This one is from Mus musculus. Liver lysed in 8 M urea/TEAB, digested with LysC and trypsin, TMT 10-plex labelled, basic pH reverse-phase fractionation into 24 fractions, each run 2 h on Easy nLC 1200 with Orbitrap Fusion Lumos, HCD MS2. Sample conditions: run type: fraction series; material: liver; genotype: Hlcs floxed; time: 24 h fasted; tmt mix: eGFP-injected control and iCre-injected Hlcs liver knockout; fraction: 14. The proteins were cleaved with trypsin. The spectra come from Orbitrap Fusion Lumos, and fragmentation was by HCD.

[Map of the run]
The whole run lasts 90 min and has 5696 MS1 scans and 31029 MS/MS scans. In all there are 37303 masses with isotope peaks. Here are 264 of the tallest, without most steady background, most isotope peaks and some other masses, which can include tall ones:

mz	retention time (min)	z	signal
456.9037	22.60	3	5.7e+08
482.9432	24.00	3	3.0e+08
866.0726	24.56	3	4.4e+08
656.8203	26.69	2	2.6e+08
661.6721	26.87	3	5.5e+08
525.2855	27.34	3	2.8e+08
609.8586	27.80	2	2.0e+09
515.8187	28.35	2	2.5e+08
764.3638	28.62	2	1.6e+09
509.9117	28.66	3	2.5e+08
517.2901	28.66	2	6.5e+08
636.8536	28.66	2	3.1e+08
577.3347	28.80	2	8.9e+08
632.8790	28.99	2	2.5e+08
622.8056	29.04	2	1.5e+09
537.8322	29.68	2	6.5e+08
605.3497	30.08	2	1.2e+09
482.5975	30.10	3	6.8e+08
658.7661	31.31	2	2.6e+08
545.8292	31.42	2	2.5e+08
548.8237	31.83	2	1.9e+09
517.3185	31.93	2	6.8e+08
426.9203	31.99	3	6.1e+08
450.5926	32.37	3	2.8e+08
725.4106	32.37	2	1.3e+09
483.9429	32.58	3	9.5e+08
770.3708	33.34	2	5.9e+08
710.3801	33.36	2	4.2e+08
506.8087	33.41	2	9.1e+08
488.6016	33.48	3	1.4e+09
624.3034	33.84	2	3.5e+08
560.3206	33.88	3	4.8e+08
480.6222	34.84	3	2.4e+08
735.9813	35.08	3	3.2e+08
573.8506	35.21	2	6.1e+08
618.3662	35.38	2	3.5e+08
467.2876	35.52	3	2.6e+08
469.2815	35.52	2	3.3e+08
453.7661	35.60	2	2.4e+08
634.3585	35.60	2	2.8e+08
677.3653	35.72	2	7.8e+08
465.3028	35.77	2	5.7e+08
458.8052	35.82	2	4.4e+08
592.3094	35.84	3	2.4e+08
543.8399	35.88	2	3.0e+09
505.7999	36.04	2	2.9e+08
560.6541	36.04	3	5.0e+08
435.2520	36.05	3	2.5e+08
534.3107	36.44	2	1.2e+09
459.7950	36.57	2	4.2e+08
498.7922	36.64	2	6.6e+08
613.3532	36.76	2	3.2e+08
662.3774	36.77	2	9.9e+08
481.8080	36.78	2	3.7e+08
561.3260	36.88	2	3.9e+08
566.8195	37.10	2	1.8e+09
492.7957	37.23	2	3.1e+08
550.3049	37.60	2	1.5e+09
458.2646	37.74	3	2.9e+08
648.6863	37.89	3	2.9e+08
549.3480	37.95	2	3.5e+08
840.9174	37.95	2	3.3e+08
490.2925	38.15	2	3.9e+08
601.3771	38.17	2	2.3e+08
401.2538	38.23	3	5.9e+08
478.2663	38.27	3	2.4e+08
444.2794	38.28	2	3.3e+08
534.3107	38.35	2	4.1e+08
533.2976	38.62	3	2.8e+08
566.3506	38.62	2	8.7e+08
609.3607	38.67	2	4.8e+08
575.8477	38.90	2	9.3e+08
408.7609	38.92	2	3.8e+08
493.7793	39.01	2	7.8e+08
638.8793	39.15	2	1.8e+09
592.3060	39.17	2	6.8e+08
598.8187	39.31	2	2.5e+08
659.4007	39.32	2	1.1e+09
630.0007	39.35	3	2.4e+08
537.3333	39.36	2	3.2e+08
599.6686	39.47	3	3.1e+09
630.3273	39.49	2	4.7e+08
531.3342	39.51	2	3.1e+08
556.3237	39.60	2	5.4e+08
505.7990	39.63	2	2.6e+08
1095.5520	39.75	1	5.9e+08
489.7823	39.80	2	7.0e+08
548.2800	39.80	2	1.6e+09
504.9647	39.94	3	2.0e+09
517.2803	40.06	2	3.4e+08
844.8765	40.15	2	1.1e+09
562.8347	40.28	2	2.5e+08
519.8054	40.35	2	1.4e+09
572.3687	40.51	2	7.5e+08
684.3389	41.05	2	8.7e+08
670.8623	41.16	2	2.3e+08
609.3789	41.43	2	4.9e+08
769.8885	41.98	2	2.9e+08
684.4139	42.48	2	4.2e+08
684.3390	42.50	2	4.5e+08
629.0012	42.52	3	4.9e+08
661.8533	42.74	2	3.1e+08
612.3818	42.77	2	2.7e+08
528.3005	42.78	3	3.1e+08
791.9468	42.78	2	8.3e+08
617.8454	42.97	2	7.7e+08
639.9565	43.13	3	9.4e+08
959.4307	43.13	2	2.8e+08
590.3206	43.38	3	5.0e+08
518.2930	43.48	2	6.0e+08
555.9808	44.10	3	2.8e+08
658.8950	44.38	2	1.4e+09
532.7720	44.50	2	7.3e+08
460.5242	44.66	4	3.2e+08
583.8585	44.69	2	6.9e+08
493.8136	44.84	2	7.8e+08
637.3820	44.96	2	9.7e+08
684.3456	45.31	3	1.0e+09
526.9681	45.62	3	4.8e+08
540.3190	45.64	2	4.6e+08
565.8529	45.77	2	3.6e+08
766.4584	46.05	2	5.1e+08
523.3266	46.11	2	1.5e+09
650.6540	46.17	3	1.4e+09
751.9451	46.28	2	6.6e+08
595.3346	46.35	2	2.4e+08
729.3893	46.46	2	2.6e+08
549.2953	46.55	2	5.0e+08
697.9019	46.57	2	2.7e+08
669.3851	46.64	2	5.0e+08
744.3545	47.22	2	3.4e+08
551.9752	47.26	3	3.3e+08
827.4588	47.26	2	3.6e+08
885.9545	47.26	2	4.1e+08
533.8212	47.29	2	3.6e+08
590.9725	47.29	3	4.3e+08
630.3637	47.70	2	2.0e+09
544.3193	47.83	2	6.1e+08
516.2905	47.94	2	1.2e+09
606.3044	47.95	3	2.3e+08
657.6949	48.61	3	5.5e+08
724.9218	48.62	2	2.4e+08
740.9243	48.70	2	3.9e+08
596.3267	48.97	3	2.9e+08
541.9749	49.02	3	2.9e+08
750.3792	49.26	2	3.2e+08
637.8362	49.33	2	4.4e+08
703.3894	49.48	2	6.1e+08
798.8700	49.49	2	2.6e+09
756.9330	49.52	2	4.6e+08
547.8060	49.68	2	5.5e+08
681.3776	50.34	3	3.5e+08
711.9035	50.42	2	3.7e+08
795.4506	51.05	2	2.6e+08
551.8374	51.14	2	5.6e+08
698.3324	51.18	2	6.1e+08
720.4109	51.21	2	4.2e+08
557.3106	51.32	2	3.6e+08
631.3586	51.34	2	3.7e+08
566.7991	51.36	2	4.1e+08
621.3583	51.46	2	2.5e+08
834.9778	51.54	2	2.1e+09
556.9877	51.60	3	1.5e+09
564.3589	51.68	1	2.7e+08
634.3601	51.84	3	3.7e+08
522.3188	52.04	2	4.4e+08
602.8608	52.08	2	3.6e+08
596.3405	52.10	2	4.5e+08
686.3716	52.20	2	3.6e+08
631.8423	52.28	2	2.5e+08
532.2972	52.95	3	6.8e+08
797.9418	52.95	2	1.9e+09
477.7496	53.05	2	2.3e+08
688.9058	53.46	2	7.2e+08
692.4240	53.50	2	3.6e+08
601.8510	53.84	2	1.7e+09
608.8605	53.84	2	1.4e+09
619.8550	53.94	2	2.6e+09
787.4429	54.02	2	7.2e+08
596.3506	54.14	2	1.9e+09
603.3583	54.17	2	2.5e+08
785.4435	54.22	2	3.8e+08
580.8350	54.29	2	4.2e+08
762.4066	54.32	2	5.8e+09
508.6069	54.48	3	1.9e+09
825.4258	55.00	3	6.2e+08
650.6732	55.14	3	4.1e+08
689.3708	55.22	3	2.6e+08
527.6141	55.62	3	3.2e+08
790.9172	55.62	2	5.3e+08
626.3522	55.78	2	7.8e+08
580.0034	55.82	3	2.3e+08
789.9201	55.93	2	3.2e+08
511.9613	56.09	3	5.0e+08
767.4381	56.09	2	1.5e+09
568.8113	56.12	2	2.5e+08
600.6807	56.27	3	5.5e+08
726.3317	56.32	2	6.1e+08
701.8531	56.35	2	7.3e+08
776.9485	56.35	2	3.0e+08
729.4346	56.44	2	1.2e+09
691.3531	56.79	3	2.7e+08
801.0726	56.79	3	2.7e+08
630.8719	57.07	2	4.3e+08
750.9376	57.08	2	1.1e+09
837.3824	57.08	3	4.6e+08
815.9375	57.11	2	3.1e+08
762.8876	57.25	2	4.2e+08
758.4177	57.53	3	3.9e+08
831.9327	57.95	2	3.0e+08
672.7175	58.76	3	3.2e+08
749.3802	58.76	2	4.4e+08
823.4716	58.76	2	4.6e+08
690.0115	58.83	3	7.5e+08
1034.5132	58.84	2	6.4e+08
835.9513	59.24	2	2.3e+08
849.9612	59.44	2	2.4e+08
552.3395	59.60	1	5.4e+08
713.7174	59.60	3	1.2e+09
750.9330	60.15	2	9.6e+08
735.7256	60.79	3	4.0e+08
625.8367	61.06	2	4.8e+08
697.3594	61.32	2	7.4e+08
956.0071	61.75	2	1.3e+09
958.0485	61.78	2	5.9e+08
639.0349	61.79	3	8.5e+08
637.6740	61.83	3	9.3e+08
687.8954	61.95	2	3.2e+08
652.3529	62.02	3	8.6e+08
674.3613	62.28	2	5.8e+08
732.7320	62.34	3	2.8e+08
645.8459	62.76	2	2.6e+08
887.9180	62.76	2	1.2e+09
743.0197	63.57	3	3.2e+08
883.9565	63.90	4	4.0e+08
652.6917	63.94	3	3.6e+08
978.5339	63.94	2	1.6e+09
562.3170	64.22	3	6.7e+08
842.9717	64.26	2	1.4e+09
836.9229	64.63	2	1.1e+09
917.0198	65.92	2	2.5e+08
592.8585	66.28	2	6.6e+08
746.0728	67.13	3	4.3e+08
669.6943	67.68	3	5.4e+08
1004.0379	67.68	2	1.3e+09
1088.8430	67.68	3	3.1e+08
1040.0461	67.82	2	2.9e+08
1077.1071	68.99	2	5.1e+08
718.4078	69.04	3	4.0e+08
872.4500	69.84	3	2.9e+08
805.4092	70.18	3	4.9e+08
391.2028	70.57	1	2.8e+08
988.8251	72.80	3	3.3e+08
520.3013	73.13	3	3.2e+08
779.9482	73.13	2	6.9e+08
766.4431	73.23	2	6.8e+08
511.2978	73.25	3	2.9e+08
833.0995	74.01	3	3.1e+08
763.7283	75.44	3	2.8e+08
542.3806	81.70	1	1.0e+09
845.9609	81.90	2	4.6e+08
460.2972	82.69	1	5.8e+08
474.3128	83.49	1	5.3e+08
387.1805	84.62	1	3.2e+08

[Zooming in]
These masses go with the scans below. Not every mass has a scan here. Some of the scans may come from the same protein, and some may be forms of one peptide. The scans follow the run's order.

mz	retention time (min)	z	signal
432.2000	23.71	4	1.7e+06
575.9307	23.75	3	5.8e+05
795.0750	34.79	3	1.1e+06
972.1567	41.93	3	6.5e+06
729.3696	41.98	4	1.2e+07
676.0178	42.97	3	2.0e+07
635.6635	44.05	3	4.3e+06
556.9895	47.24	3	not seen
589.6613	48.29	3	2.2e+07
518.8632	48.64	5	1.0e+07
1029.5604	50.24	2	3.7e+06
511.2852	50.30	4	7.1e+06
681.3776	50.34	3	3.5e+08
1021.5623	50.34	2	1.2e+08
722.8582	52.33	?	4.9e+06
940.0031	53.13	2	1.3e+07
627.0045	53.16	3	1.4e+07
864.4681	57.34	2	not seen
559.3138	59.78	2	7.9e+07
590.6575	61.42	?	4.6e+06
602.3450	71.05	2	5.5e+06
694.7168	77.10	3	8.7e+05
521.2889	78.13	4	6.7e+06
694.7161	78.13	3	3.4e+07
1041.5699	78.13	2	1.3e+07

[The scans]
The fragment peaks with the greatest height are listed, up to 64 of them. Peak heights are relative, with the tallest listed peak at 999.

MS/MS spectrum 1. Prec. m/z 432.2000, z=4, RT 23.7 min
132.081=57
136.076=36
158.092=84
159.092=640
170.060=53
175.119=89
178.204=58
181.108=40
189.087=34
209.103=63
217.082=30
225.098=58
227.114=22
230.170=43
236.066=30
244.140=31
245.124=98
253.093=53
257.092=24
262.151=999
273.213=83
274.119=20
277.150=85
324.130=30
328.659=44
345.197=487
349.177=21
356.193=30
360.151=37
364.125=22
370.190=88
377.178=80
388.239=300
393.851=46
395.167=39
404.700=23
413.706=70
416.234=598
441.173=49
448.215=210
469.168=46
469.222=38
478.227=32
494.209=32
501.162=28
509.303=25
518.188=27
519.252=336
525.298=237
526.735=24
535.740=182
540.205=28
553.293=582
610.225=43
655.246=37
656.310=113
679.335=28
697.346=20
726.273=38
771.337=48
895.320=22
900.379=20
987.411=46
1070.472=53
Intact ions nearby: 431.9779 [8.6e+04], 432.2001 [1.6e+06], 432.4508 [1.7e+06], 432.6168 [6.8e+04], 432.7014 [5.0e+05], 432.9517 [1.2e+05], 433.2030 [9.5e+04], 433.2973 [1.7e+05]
Possible identities:
- [TMT6plex]-DAHWSEDHAADSR, high
Protein: ADP-ribose pyrophosphatase, mitochondrial (Nudt9, Q8BVU5)
Ions assigned:
* 158.092 = y1-17
* 159.092 = imm W
* 175.119 = y1
* 181.108 = internal AH-28
* 189.087 = internal SE-28
* 209.103 = internal AH
* 217.082 = internal SE
* 225.098 = internal DH-28
* 230.170 = tag ion
* 244.140 = y2-18
* 245.124 = y2-17
* 253.093 = internal DH
* 262.151 = y2
* 274.119 = internal WS
* 277.150 = b3(2+)
* 324.130 = internal DHA
* 328.659 = y6(2+)
* 345.197 = b1
* 360.151 = y3-17
* 370.190 = b4(2+)
* 377.178 = y3
* 388.239 = a2
* 395.167 = internal DHAA
* 404.700 = b5-18(2+)
* 413.706 = b5(2+)
* 416.234 = b2
* 448.215 = y4
* 469.168 = internal SEDH
* 469.222 = b6-18(2+)
* 478.227 = b6(2+)
* 494.209 = y9(2+)
* 518.188 = internal WSED
* 519.252 = y5
* 525.298 = a3
* 526.735 = b7-18(2+)
* 535.740 = b7(2+)
* 553.293 = b3
* 656.310 = y6
* 771.337 = y7
* 900.379 = y8
* 987.411 = y9
* 1070.472 = b7

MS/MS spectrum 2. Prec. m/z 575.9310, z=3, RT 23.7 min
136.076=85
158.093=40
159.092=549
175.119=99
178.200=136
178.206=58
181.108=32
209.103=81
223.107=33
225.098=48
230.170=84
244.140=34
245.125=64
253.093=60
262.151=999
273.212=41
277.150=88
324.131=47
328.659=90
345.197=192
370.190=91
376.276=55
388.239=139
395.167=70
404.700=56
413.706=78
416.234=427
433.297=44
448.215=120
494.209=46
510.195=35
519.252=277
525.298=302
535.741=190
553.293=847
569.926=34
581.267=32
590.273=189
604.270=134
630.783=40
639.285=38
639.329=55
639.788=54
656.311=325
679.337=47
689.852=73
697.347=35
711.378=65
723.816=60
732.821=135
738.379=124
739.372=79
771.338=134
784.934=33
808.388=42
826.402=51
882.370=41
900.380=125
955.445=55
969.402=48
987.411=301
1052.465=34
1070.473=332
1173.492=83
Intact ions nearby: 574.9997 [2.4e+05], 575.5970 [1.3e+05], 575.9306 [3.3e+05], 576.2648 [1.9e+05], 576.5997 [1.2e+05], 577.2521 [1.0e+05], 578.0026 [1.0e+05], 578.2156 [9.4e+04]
The same neutral mass as scan 1, in a different charge state and at about the same time. Shared peaks include scan 1's y4, y5, y6, y6(2+), y7, y8, y9 and y9(2+).
Possible identities:
- [TMT6plex]-DAHWSEDHAADSR, high
Protein: ADP-ribose pyrophosphatase, mitochondrial (Nudt9, Q8BVU5)
Ions assigned:
* 158.093 = y1-17
* 159.092 = imm W
* 175.119 = y1
* 181.108 = internal AH-28
* 209.103 = internal AH
* 225.098 = internal DH-28
* 230.170 = tag ion
* 244.140 = y2-18
* 245.125 = y2-17
* 253.093 = internal DH
* 262.151 = y2
* 277.150 = b3(2+)
* 324.131 = internal DHA
* 328.659 = y6(2+)
* 345.197 = b1
* 370.190 = b4(2+)
* 388.239 = a2
* 395.167 = internal DHAA
* 404.700 = b5-18(2+)
* 413.706 = b5(2+)
* 416.234 = b2
* 448.215 = y4
* 494.209 = y9(2+)
* 519.252 = y5
* 525.298 = a3
* 535.741 = b7(2+)
* 553.293 = b3
* 569.926 = precursor-18(3+)
* 604.270 = b8(2+)
* 630.783 = b9-18(2+)
* 639.285 = y6-17
* 639.788 = b9(2+)
* 656.311 = y6
* 711.378 = a4
* 723.816 = b11-18(2+)
* 732.821 = b11(2+)
* 739.372 = b4
* 771.338 = y7
* 808.388 = b5-18
* 826.402 = b5
* 882.370 = y8-18
* 900.380 = y8
* 955.445 = b6
* 969.402 = y9-18
* 987.411 = y9
* 1052.465 = b7-18
* 1070.473 = b7
* 1173.492 = y10

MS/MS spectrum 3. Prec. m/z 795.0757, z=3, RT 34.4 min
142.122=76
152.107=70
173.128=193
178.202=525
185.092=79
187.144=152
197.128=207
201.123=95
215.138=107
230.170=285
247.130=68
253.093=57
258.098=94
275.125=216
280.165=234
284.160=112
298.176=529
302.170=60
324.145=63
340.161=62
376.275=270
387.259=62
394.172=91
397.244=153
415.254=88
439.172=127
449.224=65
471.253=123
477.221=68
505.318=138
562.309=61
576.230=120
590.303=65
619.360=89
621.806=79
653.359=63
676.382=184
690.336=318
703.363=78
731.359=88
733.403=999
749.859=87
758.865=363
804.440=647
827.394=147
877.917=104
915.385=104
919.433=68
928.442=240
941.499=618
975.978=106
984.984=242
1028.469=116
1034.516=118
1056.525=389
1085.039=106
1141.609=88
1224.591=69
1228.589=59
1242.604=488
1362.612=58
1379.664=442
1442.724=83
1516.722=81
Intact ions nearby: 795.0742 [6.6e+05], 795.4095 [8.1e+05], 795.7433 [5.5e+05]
Possible identities:
- LTTVLTTHHHWDHAGGNEK[TMT6plex], high
Protein: Hydroxyacylglutathione hydrolase, mitochondrial (Hagh, Q99KB8)
Ions assigned:
* 173.128 = internal TV-28
* 187.144 = a2
* 197.128 = b2-18
* 201.123 = internal TV
* 215.138 = b2
* 230.170 = tag ion
* 247.130 = internal HH-28
* 253.093 = internal DH
* 275.125 = internal HH
* 284.160 = internal TTV-18
* 298.176 = b3-18
* 302.170 = internal TTV
* 324.145 = internal HW
* 340.161 = internal TTH
* 376.275 = y1
* 387.259 = a4
* 397.244 = b4-18
* 415.254 = b4
* 439.172 = internal HWD
* 471.253 = y7(2+)
* 477.221 = internal TTHH
* 505.318 = y2
* 576.230 = internal HHWD
* 619.360 = y3
* 621.806 = y9(2+)
* 676.382 = y4
* 690.336 = y10(2+)
* 733.403 = y5
* 749.859 = y11-18(2+)
* 758.865 = y11(2+)
* 804.440 = y6
* 827.394 = y12(2+)
* 877.917 = y13(2+)
* 919.433 = y14-18(2+)
* 928.442 = y14(2+)
* 941.499 = y7
* 975.978 = y15-18(2+)
* 984.984 = y15(2+)
* 1034.516 = y16(2+)
* 1056.525 = y8
* 1085.039 = y17(2+)
* 1141.609 = b10
* 1224.591 = y9-18
* 1242.604 = y9
* 1379.664 = y10
* 1442.724 = b12
* 1516.722 = y11

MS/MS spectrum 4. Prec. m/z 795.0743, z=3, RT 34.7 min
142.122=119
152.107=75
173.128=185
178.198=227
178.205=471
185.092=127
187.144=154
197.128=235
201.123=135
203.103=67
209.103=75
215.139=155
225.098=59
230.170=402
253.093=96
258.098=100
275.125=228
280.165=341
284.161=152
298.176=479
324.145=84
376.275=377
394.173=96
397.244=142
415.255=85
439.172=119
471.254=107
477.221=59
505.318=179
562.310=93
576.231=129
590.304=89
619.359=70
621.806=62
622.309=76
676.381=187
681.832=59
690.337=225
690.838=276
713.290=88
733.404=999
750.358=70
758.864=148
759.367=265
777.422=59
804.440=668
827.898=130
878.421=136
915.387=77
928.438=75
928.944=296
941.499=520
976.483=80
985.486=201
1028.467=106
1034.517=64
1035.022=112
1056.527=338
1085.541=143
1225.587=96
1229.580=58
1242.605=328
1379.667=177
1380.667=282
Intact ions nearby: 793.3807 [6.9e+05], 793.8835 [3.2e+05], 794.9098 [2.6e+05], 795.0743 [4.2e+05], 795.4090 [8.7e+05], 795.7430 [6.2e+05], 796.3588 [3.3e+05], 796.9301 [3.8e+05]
The same precursor as scan 3 and at about the same time. The peaks in common include scan 3's y8, y9, y9(2+), y10, y10(2+), y11(2+), y14(2+) and y16(2+).
Possible identities:
- LTTVLTTHHHWDHAGGNEK[TMT6plex], high
Protein: Hydroxyacylglutathione hydrolase, mitochondrial (Hagh, Q99KB8)
Ions assigned:
* 173.128 = internal TV-28
* 185.092 = internal TT-18
* 187.144 = a2
* 197.128 = b2-18
* 201.123 = internal TV
* 203.103 = internal TT
* 209.103 = internal HA
* 215.139 = b2
* 225.098 = internal DH-28
* 230.170 = tag ion
* 253.093 = internal DH
* 275.125 = internal HH
* 298.176 = b3-18
* 324.145 = internal HW
* 376.275 = y1
* 397.244 = b4-18
* 415.255 = b4
* 439.172 = internal HWD
* 471.254 = y7(2+)
* 477.221 = internal TTHH
* 505.318 = y2
* 576.231 = internal HHWD
* 619.359 = y3
* 621.806 = y9(2+)
* 622.309 = y9(2+)+i
* 676.381 = y4
* 690.337 = y10(2+)
* 690.838 = y10(2+)+i
* 733.404 = y5
* 750.358 = y11-17(2+)
* 758.864 = y11(2+)
* 759.367 = y11(2+)+i
* 804.440 = y6
* 928.438 = y14(2+)
* 941.499 = y7
* 1034.517 = y16(2+)
* 1035.022 = y16(2+)+i
* 1056.527 = y8
* 1225.587 = y9-17
* 1242.605 = y9
* 1379.667 = y10
* 1380.667 = y10+i

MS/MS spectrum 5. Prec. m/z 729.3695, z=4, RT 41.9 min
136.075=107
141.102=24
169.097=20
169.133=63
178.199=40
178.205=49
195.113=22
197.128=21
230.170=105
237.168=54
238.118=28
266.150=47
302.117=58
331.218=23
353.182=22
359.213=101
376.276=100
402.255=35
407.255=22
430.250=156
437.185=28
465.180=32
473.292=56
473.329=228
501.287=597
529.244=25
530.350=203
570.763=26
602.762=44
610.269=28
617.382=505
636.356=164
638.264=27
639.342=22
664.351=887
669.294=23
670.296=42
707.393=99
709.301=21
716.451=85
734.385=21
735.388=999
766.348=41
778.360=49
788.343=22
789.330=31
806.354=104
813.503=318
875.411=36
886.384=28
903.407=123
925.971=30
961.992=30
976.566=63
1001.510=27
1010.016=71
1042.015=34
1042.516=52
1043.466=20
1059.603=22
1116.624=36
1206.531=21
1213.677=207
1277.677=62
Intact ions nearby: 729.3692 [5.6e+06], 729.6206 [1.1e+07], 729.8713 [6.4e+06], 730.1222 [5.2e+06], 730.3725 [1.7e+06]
Possible identities:
- [TMT6plex]-EAAYAPPASGNQNHPGM[Oxidation]YPVSGPK[TMT6plex], high
Protein: Lipoma-preferred partner homolog (Lpp, Q8BFW7)
Ions assigned:
* 136.075 = imm Y
* 141.102 = internal AP-28
* 169.097 = internal AP
* 169.133 = internal PV-28
* 195.113 = internal PP
* 197.128 = internal PV
* 230.170 = tag ion
* 237.168 = y2(2+)
* 266.150 = internal APP
* 302.117 = internal PGM[Oxidation]
* 331.218 = a1
* 353.182 = internal PPAS
* 359.213 = b1
* 376.276 = y1
* 402.255 = a2
* 407.255 = y6(2+)
* 430.250 = b2
* 465.180 = internal PGM[Oxidation]Y
* 473.292 = a3
* 473.329 = y2
* 501.287 = b3
* 530.350 = y3
* 617.382 = y4
* 636.356 = a4
* 639.342 = y10(2+)
* 664.351 = b4
* 707.393 = a5
* 716.451 = y5
* 735.388 = b5
* 813.503 = y6
* 976.566 = y7
* 1010.016 = y18-64(2+)
* 1042.015 = y18(2+)
* 1042.516 = y18(2+)+i
* 1059.603 = y8-64
* 1116.624 = y9-64
* 1213.677 = y10-64
* 1277.677 = y10

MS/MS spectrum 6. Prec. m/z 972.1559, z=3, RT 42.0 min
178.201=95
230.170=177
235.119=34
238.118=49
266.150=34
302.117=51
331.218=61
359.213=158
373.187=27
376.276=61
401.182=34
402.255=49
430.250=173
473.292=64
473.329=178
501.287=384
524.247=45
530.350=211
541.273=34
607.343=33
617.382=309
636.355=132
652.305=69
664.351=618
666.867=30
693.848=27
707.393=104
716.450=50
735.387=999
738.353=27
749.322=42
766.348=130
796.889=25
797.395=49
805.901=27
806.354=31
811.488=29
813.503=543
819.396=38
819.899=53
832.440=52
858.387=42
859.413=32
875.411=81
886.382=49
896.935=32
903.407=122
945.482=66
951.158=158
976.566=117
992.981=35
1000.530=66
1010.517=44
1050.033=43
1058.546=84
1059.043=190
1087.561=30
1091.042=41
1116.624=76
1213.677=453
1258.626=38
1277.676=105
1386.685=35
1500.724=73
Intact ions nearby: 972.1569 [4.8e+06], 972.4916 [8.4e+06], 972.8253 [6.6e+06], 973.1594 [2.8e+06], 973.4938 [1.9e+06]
Same neutral mass as scan 5, at another charge and at about the same time. Shared peaks include scan 5's y1, y2, y3, y4, y5, y6, y7 and y10.
Possible identities:
- [TMT6plex]-EAAYAPPASGNQNHPGM[Oxidation]YPVSGPK[TMT6plex], high
Protein: Lipoma-preferred partner homolog (Lpp, Q8BFW7)
Ions assigned:
* 230.170 = tag ion
* 235.119 = internal HP
* 266.150 = internal APP
* 302.117 = internal PGM[Oxidation]
* 331.218 = a1
* 359.213 = b1
* 376.276 = y1
* 402.255 = a2
* 430.250 = b2
* 473.292 = a3
* 473.329 = y2
* 501.287 = b3
* 524.247 = internal PPASGN
* 530.350 = y3
* 617.382 = y4
* 636.355 = a4
* 664.351 = b4
* 707.393 = a5
* 716.450 = y5
* 735.387 = b5
* 813.503 = y6
* 819.396 = b14(2+)
* 819.899 = b14(2+)+i
* 832.440 = b6
* 859.413 = b15-17(2+)
* 976.566 = y7
* 1000.530 = b8
* 1087.561 = b9
* 1116.624 = y9-64
* 1213.677 = y10-64
* 1258.626 = b11
* 1277.676 = y10
* 1386.685 = b12
* 1500.724 = b13

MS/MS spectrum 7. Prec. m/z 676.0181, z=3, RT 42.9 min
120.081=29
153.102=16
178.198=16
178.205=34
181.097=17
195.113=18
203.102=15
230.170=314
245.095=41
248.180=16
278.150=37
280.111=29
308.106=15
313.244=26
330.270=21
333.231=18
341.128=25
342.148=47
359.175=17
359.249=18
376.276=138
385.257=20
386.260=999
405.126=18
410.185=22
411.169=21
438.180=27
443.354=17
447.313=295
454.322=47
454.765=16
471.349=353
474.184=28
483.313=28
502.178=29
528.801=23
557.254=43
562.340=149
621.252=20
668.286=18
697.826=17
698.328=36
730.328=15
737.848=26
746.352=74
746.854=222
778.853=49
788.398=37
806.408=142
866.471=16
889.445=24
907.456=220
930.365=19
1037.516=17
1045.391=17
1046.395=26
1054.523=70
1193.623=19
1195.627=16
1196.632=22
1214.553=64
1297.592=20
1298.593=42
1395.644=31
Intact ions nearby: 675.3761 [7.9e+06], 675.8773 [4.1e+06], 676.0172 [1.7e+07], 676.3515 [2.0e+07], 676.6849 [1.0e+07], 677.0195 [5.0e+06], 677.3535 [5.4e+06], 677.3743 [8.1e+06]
Possible identities:
- IK[TMT6plex]PPM[Oxidation]C[Carbamidomethyl]FTEDDAK[TMT6plex], high
Protein: Ethanolamine-phosphate phospho-lyase (Etnppl, Q8BWU8)
Ions assigned:
* 120.081 = imm F
* 230.170 = tag ion
* 333.231 = b4(2+)
* 342.148 = internal PPM[Oxidation]
* 359.249 = y1-17
* 376.276 = y1
* 405.126 = internal PM[Oxidation]C[Carbamidomethyl]
* 443.354 = a2
* 447.313 = y2
* 454.322 = b2-17
* 471.349 = b2
* 502.178 = internal PPM[Oxidation]C[Carbamidomethyl]
* 562.340 = y3
* 788.398 = y5-18
* 806.408 = y5
* 889.445 = y6-18
* 907.456 = y6
* 1054.523 = y7
* 1214.553 = y8
* 1297.592 = y9-64

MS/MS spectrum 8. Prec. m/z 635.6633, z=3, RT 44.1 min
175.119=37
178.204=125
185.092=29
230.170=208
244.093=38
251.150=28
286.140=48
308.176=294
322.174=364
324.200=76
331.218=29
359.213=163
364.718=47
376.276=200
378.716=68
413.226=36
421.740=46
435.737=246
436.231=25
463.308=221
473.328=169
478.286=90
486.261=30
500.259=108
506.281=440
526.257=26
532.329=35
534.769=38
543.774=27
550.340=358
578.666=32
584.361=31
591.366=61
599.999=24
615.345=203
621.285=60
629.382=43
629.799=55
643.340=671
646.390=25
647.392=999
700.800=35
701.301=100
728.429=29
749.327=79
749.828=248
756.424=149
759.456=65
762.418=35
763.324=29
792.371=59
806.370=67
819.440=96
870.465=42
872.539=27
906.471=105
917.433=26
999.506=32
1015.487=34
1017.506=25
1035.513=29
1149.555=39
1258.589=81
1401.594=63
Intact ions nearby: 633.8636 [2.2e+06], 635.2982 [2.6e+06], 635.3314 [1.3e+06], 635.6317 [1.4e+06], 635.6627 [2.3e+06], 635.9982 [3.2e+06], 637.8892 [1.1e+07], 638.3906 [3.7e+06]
Possible identities:
- [TMT6plex]-EFHLNESGDPSSK[TMT6plex], high
Protein: Protein SET (Set, Q9EQU5)
Ions assigned:
* 185.092 = internal PS
* 230.170 = tag ion
* 244.093 = internal NE
* 251.150 = internal HL
* 322.174 = b3(2+)
* 324.200 = y4(2+)
* 331.218 = a1
* 359.213 = b1
* 376.276 = y1
* 378.716 = b4(2+)
* 435.737 = b5(2+)
* 463.308 = y2
* 478.286 = a2
* 500.259 = b6(2+)
* 506.281 = b2
* 532.329 = y3-18
* 534.769 = b7-18(2+)
* 543.774 = b7(2+)
* 550.340 = y3
* 615.345 = a3
* 621.285 = b9-17(2+)
* 629.382 = y4-18
* 629.799 = b9(2+)
* 643.340 = b3
* 647.392 = y4
* 728.429 = a4
* 756.424 = b4
* 762.418 = y5
* 819.440 = y6
* 870.465 = b5
* 906.471 = y7
* 999.506 = b6
* 1017.506 = y8-18
* 1035.513 = y8
* 1149.555 = y9
* 1258.589 = b9

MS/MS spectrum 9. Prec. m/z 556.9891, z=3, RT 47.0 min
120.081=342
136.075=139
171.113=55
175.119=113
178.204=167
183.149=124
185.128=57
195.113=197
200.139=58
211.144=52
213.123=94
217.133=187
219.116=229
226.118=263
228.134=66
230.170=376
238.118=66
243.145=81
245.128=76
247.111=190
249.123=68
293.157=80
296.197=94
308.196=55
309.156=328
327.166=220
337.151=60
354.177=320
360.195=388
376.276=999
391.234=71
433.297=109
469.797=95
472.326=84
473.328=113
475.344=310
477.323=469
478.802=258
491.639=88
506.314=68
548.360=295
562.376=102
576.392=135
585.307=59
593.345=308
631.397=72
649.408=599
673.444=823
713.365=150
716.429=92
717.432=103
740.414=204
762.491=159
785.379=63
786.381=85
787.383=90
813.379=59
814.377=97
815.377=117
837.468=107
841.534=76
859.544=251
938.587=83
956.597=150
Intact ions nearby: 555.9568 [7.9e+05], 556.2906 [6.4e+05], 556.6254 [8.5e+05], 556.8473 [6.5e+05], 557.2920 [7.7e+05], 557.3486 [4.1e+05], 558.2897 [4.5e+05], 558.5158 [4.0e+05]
Possible identities:
- M[Oxidation]VIPQQPPLTATK[TMT6plex], high
Protein: Lipoma-preferred partner homolog (Lpp, Q8BFW7)
Ions assigned:
* 219.116 = a2
* 230.170 = tag ion
* 247.111 = b2
* 296.197 = b3-64
* 308.196 = internal PPL
* 354.177 = internal PQQ
* 360.195 = b3
* 376.276 = y1
* 469.797 = y7-18(2+)
* 477.323 = y2
* 478.802 = y7(2+)
* 548.360 = y3
* 585.307 = b5
* 631.397 = y4-18
* 649.408 = y4
* 713.365 = b6
* 762.491 = y5
* 841.534 = y6-18
* 859.544 = y6
* 938.587 = y7-18
* 956.597 = y7

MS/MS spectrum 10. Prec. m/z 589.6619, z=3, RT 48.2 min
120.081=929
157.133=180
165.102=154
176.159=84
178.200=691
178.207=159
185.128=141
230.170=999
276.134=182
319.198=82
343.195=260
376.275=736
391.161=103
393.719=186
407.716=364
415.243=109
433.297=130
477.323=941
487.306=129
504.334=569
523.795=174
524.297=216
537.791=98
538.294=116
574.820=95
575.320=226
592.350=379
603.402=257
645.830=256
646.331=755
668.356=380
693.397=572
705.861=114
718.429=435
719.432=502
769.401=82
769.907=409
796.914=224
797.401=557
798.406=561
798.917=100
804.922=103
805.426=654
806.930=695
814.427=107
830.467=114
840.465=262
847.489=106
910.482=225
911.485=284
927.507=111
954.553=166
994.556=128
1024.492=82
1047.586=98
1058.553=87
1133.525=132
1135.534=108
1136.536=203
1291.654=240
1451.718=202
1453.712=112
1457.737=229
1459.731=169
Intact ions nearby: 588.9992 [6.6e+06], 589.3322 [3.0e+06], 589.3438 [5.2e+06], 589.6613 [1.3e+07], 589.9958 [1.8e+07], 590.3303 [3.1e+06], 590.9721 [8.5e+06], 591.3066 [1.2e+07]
Possible identities:
- [TMT6plex]-PSRDELFTDTK[TMT6plex], high
Protein: Carnitine O-palmitoyltransferase 2, mitochondrial (Cpt2, P52825)
Ions assigned:
* 120.081 = imm F
* 230.170 = tag ion
* 343.195 = b4(2+)
* 376.275 = y1
* 407.716 = b5(2+)
* 477.323 = y2
* 537.791 = b7(2+)
* 538.294 = b7(2+)+i
* 575.320 = y3-17
* 592.350 = y3
* 645.830 = b9(2+)
* 668.356 = b4-17
* 693.397 = y4
* 797.401 = b5-17
* 798.406 = b5-17+i
* 814.427 = b5
* 840.465 = y5
* 910.482 = b6-17
* 927.507 = b6

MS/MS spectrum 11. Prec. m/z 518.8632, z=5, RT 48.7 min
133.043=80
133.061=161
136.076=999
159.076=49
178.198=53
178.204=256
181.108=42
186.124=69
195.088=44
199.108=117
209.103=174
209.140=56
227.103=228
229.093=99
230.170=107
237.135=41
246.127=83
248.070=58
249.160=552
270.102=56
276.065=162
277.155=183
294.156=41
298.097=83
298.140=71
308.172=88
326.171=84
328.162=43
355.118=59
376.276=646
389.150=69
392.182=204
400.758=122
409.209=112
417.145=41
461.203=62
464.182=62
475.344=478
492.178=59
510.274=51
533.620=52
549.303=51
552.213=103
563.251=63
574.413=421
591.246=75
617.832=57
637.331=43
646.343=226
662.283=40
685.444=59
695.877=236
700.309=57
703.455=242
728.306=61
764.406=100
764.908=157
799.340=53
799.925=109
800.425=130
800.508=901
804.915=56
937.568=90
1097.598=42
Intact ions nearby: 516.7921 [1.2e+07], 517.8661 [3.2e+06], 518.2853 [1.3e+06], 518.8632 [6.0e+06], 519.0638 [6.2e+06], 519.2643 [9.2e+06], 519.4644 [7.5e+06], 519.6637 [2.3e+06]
Possible identities:
- YLDC[Carbamidomethyl]INNVAHVGHC[Carbamidomethyl]HPEVVK[TMT6plex], high
Protein: Ethanolamine-phosphate phospho-lyase (Etnppl, Q8BWU8)
Ions assigned:
* 133.043 = imm C(cam)
* 136.076 = imm Y
* 181.108 = internal AH-28
* 195.088 = internal GH
* 199.108 = internal PE-28
* 209.103 = internal AH
* 209.140 = internal HV-28
* 227.103 = internal PE
* 229.093 = internal NN
* 230.170 = tag ion
* 237.135 = internal HV
* 248.070 = internal DC[Carbamidomethyl]-28
* 249.160 = a2
* 270.102 = internal HC[Carbamidomethyl]-28
* 276.065 = internal DC[Carbamidomethyl]
* 277.155 = b2
* 294.156 = internal HVG
* 298.097 = internal HC[Carbamidomethyl]
* 308.172 = internal VAH
* 326.171 = internal PEV
* 328.162 = internal NNV
* 355.118 = internal GHC[Carbamidomethyl]
* 376.276 = y1
* 389.150 = internal LDC[Carbamidomethyl]
* 392.182 = b3
* 400.758 = y5(2+)
* 475.344 = y2
* 492.178 = internal GHC[Carbamidomethyl]H
* 533.620 = y12(3+)
* 549.303 = y7(2+)
* 552.213 = b4
* 574.413 = y3
* 617.832 = y8(2+)
* 637.331 = y9-18(2+)
* 646.343 = y9(2+)
* 685.444 = y4-18
* 695.877 = y10(2+)
* 703.455 = y4
* 764.406 = y11(2+)
* 764.908 = y11(2+)+i
* 799.925 = y12(2+)
* 800.425 = y12(2+)+i
* 800.508 = y5
* 937.568 = y6
* 1097.598 = y7

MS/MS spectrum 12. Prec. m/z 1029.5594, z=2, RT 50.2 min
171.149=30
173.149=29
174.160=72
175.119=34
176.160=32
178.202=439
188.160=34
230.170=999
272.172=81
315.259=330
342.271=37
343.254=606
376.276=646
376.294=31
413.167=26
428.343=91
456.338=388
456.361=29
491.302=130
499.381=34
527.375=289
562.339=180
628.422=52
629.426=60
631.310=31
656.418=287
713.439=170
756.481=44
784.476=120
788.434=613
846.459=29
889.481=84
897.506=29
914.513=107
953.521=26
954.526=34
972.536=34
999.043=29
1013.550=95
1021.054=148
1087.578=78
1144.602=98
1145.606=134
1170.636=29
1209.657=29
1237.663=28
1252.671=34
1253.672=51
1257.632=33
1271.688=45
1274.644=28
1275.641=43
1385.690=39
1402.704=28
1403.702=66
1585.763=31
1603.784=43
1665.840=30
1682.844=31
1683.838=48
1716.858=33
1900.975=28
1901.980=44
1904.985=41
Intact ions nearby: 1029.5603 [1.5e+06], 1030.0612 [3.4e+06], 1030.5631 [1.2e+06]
Possible identities: unassigned

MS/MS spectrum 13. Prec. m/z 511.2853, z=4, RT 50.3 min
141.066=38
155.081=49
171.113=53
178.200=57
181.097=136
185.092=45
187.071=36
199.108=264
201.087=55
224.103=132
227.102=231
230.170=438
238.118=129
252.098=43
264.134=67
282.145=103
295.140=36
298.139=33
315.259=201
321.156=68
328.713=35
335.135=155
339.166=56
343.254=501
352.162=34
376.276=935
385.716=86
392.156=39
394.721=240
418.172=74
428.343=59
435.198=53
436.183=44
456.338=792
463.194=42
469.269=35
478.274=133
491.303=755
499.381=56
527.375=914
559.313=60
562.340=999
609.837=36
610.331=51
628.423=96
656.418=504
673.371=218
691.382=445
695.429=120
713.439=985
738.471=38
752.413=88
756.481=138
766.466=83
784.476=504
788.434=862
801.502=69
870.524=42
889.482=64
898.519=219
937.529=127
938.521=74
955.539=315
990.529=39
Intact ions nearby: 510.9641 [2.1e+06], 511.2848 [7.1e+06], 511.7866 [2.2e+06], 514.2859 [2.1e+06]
Possible identities:
- [TMT6plex]-IIAEGANGPTTPEADK[TMT6plex], high
Protein: Glutamate dehydrogenase 1, mitochondrial (Glud1, P26443)
Ions assigned:
* 155.081 = internal GP
* 171.113 = internal PT-28
* 181.097 = internal PT-18
* 187.071 = internal EG
* 199.108 = internal PT
* 201.087 = internal AE
* 227.102 = internal PE
* 230.170 = tag ion
* 298.139 = internal PEA
* 315.259 = a1
* 343.254 = b1
* 376.276 = y1
* 385.716 = y5-18(2+)
* 394.721 = y5(2+)
* 428.343 = a2
* 456.338 = b2
* 491.303 = y2
* 499.381 = a3
* 527.375 = b3
* 562.340 = y3
* 628.423 = a4
* 656.418 = b4
* 673.371 = y4-18
* 691.382 = y4
* 695.429 = b5-18
* 713.439 = b5
* 756.481 = a6
* 766.466 = b6-18
* 784.476 = b6
* 788.434 = y5
* 870.524 = a7
* 889.482 = y6
* 898.519 = b7
* 937.529 = b8-18
* 938.521 = b8-17
* 955.539 = b8
* 990.529 = y7

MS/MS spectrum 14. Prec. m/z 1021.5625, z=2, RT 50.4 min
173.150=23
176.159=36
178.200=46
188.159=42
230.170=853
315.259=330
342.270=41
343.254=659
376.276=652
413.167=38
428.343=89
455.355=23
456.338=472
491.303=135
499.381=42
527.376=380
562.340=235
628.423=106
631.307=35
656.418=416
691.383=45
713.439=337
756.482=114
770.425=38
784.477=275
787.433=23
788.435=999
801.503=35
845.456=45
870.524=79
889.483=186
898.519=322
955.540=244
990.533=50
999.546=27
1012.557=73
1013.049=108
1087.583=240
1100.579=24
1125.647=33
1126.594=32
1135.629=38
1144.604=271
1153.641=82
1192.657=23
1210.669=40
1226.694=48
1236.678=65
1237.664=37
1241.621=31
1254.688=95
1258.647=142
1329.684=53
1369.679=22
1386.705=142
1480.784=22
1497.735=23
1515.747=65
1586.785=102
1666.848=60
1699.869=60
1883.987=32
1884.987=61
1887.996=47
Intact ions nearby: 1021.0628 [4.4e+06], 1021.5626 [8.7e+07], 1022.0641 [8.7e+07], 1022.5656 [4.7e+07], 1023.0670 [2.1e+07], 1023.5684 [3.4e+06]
The same neutral mass as scan 13, at another charge and at about the same time. Shared peaks include scan 13's b8, y1, y2, y3, y4, y5, y6 and y7.
Possible identities:
- [TMT6plex]-IIAEGANGPTTPEADK[TMT6plex], high
Protein: Glutamate dehydrogenase 1, mitochondrial (Glud1, P26443)
Ions assigned:
* 230.170 = tag ion
* 315.259 = a1
* 343.254 = b1
* 376.276 = y1
* 413.167 = internal PEAD
* 428.343 = a2
* 456.338 = b2
* 491.303 = y2
* 499.381 = a3
* 527.376 = b3
* 562.340 = y3
* 628.423 = a4
* 656.418 = b4
* 691.383 = y4
* 713.439 = b5
* 756.482 = a6
* 770.425 = y5-18
* 784.477 = b6
* 788.435 = y5
* 870.524 = a7
* 889.483 = y6
* 898.519 = b7
* 955.540 = b8
* 990.533 = y7
* 1012.557 = precursor-18(2+)
* 1013.049 = precursor-17(2+)
* 1087.583 = y8
* 1125.647 = a10
* 1126.594 = y9-18
* 1135.629 = b10-18
* 1144.604 = y9
* 1153.641 = b10
* 1226.694 = a11
* 1236.678 = b11-18
* 1237.664 = b11-17
* 1241.621 = y10-17
* 1254.688 = b11
* 1258.647 = y10
* 1329.684 = y11
* 1369.679 = y12-17
* 1386.705 = y12
* 1480.784 = b13
* 1497.735 = y13-18
* 1515.747 = y13
* 1586.785 = y14
* 1666.848 = b15
* 1699.869 = y15

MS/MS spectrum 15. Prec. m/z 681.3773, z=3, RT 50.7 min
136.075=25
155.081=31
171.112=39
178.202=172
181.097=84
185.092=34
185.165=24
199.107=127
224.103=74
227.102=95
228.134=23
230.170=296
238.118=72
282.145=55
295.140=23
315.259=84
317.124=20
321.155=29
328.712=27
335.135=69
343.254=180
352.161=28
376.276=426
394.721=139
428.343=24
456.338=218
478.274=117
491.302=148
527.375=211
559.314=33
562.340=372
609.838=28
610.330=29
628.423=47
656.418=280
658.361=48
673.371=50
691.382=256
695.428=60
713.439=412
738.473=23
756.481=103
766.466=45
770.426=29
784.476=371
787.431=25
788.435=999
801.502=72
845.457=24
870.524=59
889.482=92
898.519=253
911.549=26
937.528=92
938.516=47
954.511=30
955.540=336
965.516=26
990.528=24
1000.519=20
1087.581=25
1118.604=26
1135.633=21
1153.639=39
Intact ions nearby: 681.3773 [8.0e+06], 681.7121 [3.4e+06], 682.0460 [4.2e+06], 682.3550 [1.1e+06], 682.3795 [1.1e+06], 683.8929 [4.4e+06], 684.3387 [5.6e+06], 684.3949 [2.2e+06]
Same neutral mass as scan 14, in a different charge state and at about the same time. Recurring here: that scan's y1, y2, y3, y4, y5, y6, y7 and y8.
Possible identities:
- [TMT6plex]-IIAEGANGPTTPEADK[TMT6plex], high
Protein: Glutamate dehydrogenase 1, mitochondrial (Glud1, P26443)
Ions assigned:
* 155.081 = internal GP
* 171.112 = internal PT-28
* 181.097 = internal PT-18
* 199.107 = internal PT
* 227.102 = internal PE
* 230.170 = tag ion
* 315.259 = a1
* 343.254 = b1
* 376.276 = y1
* 394.721 = y5(2+)
* 428.343 = a2
* 456.338 = b2
* 491.302 = y2
* 527.375 = b3
* 562.340 = y3
* 628.423 = a4
* 656.418 = b4
* 673.371 = y4-18
* 691.382 = y4
* 695.428 = b5-18
* 713.439 = b5
* 756.481 = a6
* 766.466 = b6-18
* 770.426 = y5-18
* 784.476 = b6
* 788.435 = y5
* 870.524 = a7
* 889.482 = y6
* 898.519 = b7
* 937.528 = b8-18
* 938.516 = b8-17
* 955.540 = b8
* 990.528 = y7
* 1087.581 = y8
* 1135.633 = b10-18
* 1153.639 = b10

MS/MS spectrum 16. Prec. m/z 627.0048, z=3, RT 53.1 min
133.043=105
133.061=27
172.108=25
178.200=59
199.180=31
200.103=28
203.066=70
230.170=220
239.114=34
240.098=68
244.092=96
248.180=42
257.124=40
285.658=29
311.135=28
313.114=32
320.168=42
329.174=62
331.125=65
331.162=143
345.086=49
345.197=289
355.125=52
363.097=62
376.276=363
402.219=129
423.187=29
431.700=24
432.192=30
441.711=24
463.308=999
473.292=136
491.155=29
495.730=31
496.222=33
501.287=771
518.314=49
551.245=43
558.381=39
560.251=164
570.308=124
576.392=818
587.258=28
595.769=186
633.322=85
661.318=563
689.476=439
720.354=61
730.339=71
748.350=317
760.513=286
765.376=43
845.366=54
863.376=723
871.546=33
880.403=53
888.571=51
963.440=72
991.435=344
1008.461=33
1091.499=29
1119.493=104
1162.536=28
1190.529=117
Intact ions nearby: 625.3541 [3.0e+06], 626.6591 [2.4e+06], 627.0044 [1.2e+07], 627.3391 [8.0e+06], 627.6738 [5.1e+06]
Possible identities:
- [TMT6plex]-N[Deamidated]GVC[Carbamidomethyl]SDQQALLSK[TMT6plex], high
Protein: Ethanolamine-phosphate phospho-lyase (Etnppl, Q8BWU8)
Ions assigned:
* 133.043 = imm C(cam)
* 172.108 = internal QA-28
* 200.103 = internal QA
* 203.066 = internal SD
* 230.170 = tag ion
* 244.092 = internal DQ
* 257.124 = internal QQ
* 313.114 = internal SDQ-18
* 331.125 = internal SDQ
* 345.086 = internal C[Carbamidomethyl]SD-18
* 345.197 = b1
* 363.097 = internal C[Carbamidomethyl]SD
* 376.276 = y1
* 402.219 = b2
* 463.308 = y2
* 473.292 = a3
* 491.155 = internal C[Carbamidomethyl]SDQ
* 501.287 = b3
* 558.381 = y3-18
* 576.392 = y3
* 633.322 = a4
* 661.318 = b4
* 689.476 = y4
* 720.354 = a5
* 730.339 = b5-18
* 748.350 = b5
* 760.513 = y5
* 845.366 = b6-18
* 863.376 = b6
* 871.546 = y6-17
* 888.571 = y6
* 963.440 = a7
* 991.435 = b7
* 1091.499 = a8
* 1119.493 = b8
* 1162.536 = a9
* 1190.529 = b9

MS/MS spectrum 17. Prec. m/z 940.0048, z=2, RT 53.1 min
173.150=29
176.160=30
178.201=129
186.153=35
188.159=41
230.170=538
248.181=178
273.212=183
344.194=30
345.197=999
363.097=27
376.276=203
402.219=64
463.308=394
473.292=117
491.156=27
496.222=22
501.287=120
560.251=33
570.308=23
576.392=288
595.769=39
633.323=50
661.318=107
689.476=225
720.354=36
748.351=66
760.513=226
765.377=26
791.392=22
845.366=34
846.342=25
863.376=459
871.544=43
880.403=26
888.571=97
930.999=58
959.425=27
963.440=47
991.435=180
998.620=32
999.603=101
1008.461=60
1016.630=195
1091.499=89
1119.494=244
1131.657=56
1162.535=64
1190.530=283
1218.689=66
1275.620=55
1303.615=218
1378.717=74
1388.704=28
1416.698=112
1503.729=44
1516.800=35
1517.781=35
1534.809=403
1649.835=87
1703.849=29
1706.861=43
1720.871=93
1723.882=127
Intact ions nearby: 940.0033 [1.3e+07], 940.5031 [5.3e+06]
Same neutral mass as scan 16, in a different charge state and at about the same time. The peaks in common include scan 16's b8, b9, y1, y2, y3, y4, y5 and y6.
Possible identities:
- [TMT6plex]-N[Deamidated]GVC[Carbamidomethyl]SDQQALLSK[TMT6plex], high
Protein: Ethanolamine-phosphate phospho-lyase (Etnppl, Q8BWU8)
Ions assigned:
* 230.170 = tag ion
* 345.197 = b1
* 363.097 = internal C[Carbamidomethyl]SD
* 376.276 = y1
* 402.219 = b2
* 463.308 = y2
* 473.292 = a3
* 491.156 = internal C[Carbamidomethyl]SDQ
* 501.287 = b3
* 576.392 = y3
* 633.323 = a4
* 661.318 = b4
* 689.476 = y4
* 720.354 = a5
* 748.351 = b5
* 760.513 = y5
* 845.366 = b6-18
* 846.342 = b6-17
* 863.376 = b6
* 871.544 = y6-17
* 888.571 = y6
* 930.999 = precursor-18(2+)
* 963.440 = a7
* 991.435 = b7
* 998.620 = y7-18
* 999.603 = y7-17
* 1016.630 = y7
* 1091.499 = a8
* 1119.494 = b8
* 1131.657 = y8
* 1162.535 = a9
* 1190.530 = b9
* 1218.689 = y9
* 1275.620 = a10
* 1303.615 = b10
* 1378.717 = y10
* 1388.704 = a11
* 1416.698 = b11
* 1503.729 = b12
* 1516.800 = y12-18
* 1517.781 = y12-17
* 1534.809 = y12

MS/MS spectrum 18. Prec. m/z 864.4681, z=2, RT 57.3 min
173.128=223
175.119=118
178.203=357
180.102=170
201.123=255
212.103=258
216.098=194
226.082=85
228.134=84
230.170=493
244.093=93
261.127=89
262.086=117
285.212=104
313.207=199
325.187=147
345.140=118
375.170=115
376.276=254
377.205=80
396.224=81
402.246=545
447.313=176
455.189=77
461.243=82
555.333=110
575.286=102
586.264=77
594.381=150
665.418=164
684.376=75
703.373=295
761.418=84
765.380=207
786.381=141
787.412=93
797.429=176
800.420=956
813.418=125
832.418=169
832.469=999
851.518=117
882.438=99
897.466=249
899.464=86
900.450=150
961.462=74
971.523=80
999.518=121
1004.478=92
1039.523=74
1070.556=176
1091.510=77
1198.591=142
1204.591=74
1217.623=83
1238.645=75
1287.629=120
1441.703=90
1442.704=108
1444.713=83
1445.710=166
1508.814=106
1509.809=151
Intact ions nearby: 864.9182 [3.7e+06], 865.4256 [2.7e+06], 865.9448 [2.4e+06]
Possible identities:
- [TMT6plex]-M[Oxidation]LEEESVAFAK[TMT6plex], fairly high
Protein: Septin-10 (Septin10, Q8C650)
Ions assigned:
* 230.170 = tag ion
* 376.276 = y1
* 377.205 = b1
* 447.313 = y2
* 555.333 = b3-64
* 594.381 = y3
* 665.418 = y4
* 684.376 = b4-64
* 813.418 = b5-64
* 832.469 = precursor-64(2+)
* 851.518 = y6
* 900.450 = b6-64
* 999.518 = b7-64
* 1070.556 = b8-64
* 1217.623 = b9-64
* 1238.645 = y9

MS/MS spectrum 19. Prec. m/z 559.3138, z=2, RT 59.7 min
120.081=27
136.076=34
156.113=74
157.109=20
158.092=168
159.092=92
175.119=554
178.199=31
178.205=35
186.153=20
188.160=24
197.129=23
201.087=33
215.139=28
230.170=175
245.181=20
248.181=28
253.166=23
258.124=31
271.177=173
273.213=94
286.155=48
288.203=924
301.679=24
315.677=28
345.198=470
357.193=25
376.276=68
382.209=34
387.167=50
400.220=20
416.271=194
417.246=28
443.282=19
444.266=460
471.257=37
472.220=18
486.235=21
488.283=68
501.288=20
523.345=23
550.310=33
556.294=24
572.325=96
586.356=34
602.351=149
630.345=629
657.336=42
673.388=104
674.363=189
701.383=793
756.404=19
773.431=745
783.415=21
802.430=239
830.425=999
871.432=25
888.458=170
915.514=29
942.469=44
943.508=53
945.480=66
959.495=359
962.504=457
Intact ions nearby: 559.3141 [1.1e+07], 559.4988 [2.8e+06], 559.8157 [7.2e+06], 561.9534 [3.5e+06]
Possible identities:
- [TMT6plex]-DVWAELR, high
Protein: Carnitine O-palmitoyltransferase 2, mitochondrial (Cpt2, P52825)
Ions assigned:
* 157.109 = y1-18
* 158.092 = y1-17
* 159.092 = imm W
* 175.119 = y1
* 201.087 = internal AE
* 230.170 = tag ion
* 258.124 = internal WA
* 271.177 = y2-17
* 286.155 = internal VW
* 288.203 = y2
* 345.198 = b1
* 357.193 = internal VWA
* 387.167 = internal WAE
* 400.220 = y3-17
* 416.271 = a2
* 417.246 = y3
* 444.266 = b2
* 471.257 = y4-17
* 486.235 = internal VWAE
* 488.283 = y4
* 550.310 = precursor-18(2+)
* 602.351 = a3
* 630.345 = b3
* 657.336 = y5-17
* 673.388 = a4
* 674.363 = y5
* 701.383 = b4
* 756.404 = y6-17
* 773.431 = y6
* 802.430 = a5
* 830.425 = b5
* 915.514 = a6
* 943.508 = b6

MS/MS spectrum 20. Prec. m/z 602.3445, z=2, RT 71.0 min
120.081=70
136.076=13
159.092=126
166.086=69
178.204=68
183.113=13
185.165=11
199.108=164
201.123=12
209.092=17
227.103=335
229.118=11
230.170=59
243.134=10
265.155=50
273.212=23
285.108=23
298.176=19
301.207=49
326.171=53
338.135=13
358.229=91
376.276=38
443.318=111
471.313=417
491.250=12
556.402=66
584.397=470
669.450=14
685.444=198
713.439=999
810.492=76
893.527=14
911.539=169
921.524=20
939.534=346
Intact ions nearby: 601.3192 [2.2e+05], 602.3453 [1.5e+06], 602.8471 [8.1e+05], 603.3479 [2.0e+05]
Possible identities:
- [TMT6plex]-AGLLEPEVF, high
Protein: Carnitine O-palmitoyltransferase 2, mitochondrial (Cpt2, P52825)
Ions assigned:
* 120.081 = imm F
* 166.086 = y1
* 199.108 = internal EP-28
* 201.123 = internal EV-28
* 209.092 = internal EP-18
* 227.103 = internal EP
* 229.118 = internal EV
* 230.170 = tag ion
* 243.134 = internal LE
* 265.155 = y2
* 273.212 = a1
* 301.207 = b1
* 326.171 = internal PEV
* 358.229 = b2
* 443.318 = a3
* 471.313 = b3
* 491.250 = y4
* 556.402 = a4
* 584.397 = b4
* 685.444 = a5
* 713.439 = b5
* 810.492 = b6
* 911.539 = a7
* 921.524 = b7-18
* 939.534 = b7

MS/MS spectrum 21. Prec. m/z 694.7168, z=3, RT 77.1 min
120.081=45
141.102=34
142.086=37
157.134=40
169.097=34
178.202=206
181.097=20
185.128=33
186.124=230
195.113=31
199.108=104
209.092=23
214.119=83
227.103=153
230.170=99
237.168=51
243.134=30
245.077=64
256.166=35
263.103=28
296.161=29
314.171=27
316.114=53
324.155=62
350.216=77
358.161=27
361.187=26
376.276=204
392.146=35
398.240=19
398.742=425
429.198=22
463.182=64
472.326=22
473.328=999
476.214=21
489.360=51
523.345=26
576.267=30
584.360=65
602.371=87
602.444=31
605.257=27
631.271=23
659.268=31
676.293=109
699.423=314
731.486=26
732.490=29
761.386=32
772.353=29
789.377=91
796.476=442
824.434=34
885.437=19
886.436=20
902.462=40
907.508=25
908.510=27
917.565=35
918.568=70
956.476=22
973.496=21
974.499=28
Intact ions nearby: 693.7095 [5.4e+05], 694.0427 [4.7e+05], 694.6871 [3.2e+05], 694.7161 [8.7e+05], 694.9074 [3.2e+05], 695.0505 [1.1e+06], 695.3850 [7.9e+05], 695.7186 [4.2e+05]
Possible identities:
- NVFDEAILAALEPPEPK[TMT6plex], high
Protein: Cell division control protein 42 homolog (Cdc42, P60766)
Ions assigned:
* 120.081 = imm F
* 157.134 = internal AI-28
* 185.128 = internal AI
* 186.124 = a2
* 195.113 = internal PP
* 199.108 = internal EP-28
* 209.092 = internal EP-18
* 214.119 = b2
* 227.103 = internal EP
* 230.170 = tag ion
* 237.168 = y2(2+)
* 243.134 = internal LE
* 245.077 = internal DE
* 256.166 = internal LAA
* 263.103 = internal FD
* 296.161 = internal EAI-18
* 314.171 = internal EAI
* 316.114 = internal DEA
* 324.155 = internal EPP
* 350.216 = y4(2+)
* 361.187 = b3
* 376.276 = y1
* 392.146 = internal FDE
* 398.742 = y5(2+)
* 429.198 = internal DEAI
* 463.182 = internal FDEA
* 473.328 = y2
* 476.214 = b4
* 584.360 = y3-18
* 602.371 = y3
* 605.257 = b5
* 659.268 = b6-17
* 676.293 = b6
* 699.423 = y4
* 761.386 = a7
* 772.353 = b7-17
* 789.377 = b7
* 796.476 = y5
* 885.437 = b8-17
* 886.436 = b8-17+i
* 902.462 = b8
* 907.508 = y6-18
* 908.510 = y6-18+i
* 956.476 = b9-17
* 973.496 = b9

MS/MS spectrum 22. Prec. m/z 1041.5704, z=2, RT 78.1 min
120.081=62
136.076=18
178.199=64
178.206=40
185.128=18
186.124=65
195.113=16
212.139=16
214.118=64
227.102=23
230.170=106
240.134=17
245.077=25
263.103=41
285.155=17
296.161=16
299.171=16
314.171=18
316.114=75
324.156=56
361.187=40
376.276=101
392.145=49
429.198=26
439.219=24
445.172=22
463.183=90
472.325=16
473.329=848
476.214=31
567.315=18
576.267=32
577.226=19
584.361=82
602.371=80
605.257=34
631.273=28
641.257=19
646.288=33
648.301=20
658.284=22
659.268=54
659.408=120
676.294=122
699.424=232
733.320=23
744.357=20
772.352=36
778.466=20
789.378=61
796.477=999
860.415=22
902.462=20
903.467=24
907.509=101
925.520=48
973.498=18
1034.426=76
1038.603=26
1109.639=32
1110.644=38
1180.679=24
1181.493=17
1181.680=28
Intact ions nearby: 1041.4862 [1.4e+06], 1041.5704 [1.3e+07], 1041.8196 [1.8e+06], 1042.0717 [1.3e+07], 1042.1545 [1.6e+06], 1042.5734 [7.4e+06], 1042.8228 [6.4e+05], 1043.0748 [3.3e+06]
Same neutral mass as scan 21, in a different charge state. Recurring here: scan 21's b7, b8, b9, y1, y2, y3, y4 and y5.
Possible identities:
- NVFDEAILAALEPPEPK[TMT6plex], high
Protein: Cell division control protein 42 homolog (Cdc42, P60766)
Ions assigned:
* 120.081 = imm F
* 185.128 = internal AI
* 186.124 = a2
* 195.113 = internal PP
* 214.118 = b2
* 227.102 = internal EP
* 230.170 = tag ion
* 245.077 = internal DE
* 263.103 = internal FD
* 296.161 = internal EAI-18
* 314.171 = internal EAI
* 316.114 = internal DEA
* 324.156 = internal EPP
* 361.187 = b3
* 376.276 = y1
* 392.145 = internal FDE
* 429.198 = internal DEAI
* 463.183 = internal FDEA
* 473.329 = y2
* 476.214 = b4
* 584.361 = y3-18
* 602.371 = y3
* 605.257 = b5
* 648.301 = a6
* 658.284 = b6-18
* 659.268 = b6-17
* 676.294 = b6
* 699.424 = y4
* 772.352 = b7-17
* 778.466 = y5-18
* 789.378 = b7
* 796.477 = y5
* 902.462 = b8
* 907.509 = y6-18
* 925.520 = y6
* 973.498 = b9
* 1038.603 = y7
* 1109.639 = y8
* 1110.644 = y8+i
* 1180.679 = y9
* 1181.680 = y9+i

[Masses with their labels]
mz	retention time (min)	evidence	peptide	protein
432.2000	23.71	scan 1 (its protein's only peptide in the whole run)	[TMT6plex]-DAHWSEDHAADSR	Nudt9 (rests on one peptide)
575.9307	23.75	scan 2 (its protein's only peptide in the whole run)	[TMT6plex]-DAHWSEDHAADSR	Nudt9 (rests on one peptide)
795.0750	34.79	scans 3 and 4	LTTVLTTHHHWDHAGGNEK[TMT6plex]	Hagh
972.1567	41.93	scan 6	[TMT6plex]-EAAYAPPASGNQNHPGM[Oxidation]YPVSGPK[TMT6plex]	Lpp
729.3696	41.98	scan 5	[TMT6plex]-EAAYAPPASGNQNHPGM[Oxidation]YPVSGPK[TMT6plex]	Lpp
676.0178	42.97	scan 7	IK[TMT6plex]PPM[Oxidation]C[Carbamidomethyl]FTEDDAK[TMT6plex]	Etnppl
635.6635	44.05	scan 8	[TMT6plex]-EFHLNESGDPSSK[TMT6plex]	Set
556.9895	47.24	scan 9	M[Oxidation]VIPQQPPLTATK[TMT6plex]	Lpp
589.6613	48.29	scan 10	[TMT6plex]-PSRDELFTDTK[TMT6plex]	Cpt2
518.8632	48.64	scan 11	YLDC[Carbamidomethyl]INNVAHVGHC[Carbamidomethyl]HPEVVK[TMT6plex]	Etnppl
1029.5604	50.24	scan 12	unassigned	-
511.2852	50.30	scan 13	[TMT6plex]-IIAEGANGPTTPEADK[TMT6plex]	Glud1
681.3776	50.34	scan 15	[TMT6plex]-IIAEGANGPTTPEADK[TMT6plex]	Glud1
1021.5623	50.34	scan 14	[TMT6plex]-IIAEGANGPTTPEADK[TMT6plex]	Glud1
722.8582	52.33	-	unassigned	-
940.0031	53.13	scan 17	[TMT6plex]-N[Deamidated]GVC[Carbamidomethyl]SDQQALLSK[TMT6plex]	Etnppl
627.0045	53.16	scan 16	[TMT6plex]-N[Deamidated]GVC[Carbamidomethyl]SDQQALLSK[TMT6plex]	Etnppl
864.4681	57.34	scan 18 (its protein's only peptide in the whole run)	[TMT6plex]-M[Oxidation]LEEESVAFAK[TMT6plex]	Septin10 (rests on one peptide)
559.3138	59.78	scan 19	[TMT6plex]-DVWAELR	Cpt2
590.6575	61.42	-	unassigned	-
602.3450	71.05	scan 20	[TMT6plex]-AGLLEPEVF	Cpt2
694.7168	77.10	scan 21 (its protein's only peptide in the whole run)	NVFDEAILAALEPPEPK[TMT6plex]	Cdc42 (rests on one peptide)
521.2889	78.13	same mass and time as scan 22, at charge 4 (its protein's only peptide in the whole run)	NVFDEAILAALEPPEPK[TMT6plex]	Cdc42 (rests on one peptide)
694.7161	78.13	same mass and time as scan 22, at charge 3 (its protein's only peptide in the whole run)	NVFDEAILAALEPPEPK[TMT6plex]	Cdc42 (rests on one peptide)
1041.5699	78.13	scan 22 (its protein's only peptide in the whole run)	NVFDEAILAALEPPEPK[TMT6plex]	Cdc42 (rests on one peptide)

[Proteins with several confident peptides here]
- Scans 5, 6 and 9: 2 peptides of Lipoma-preferred partner homolog (Lpp, Q8BFW7). These scans cover residues 165-177 and 330-353 of its 613 residues.
- Scans 7, 11, 16 and 17: 3 peptides of Ethanolamine-phosphate phospho-lyase (Etnppl, Q8BWU8). These scans cover residues 49-68, 411-423 and 483-495 of its 499 residues.
- Scans 10, 19 and 20: 3 peptides of Carnitine O-palmitoyltransferase 2, mitochondrial (Cpt2, P52825). These scans cover residues 168-176, 229-239 and 297-303 of its 658 residues.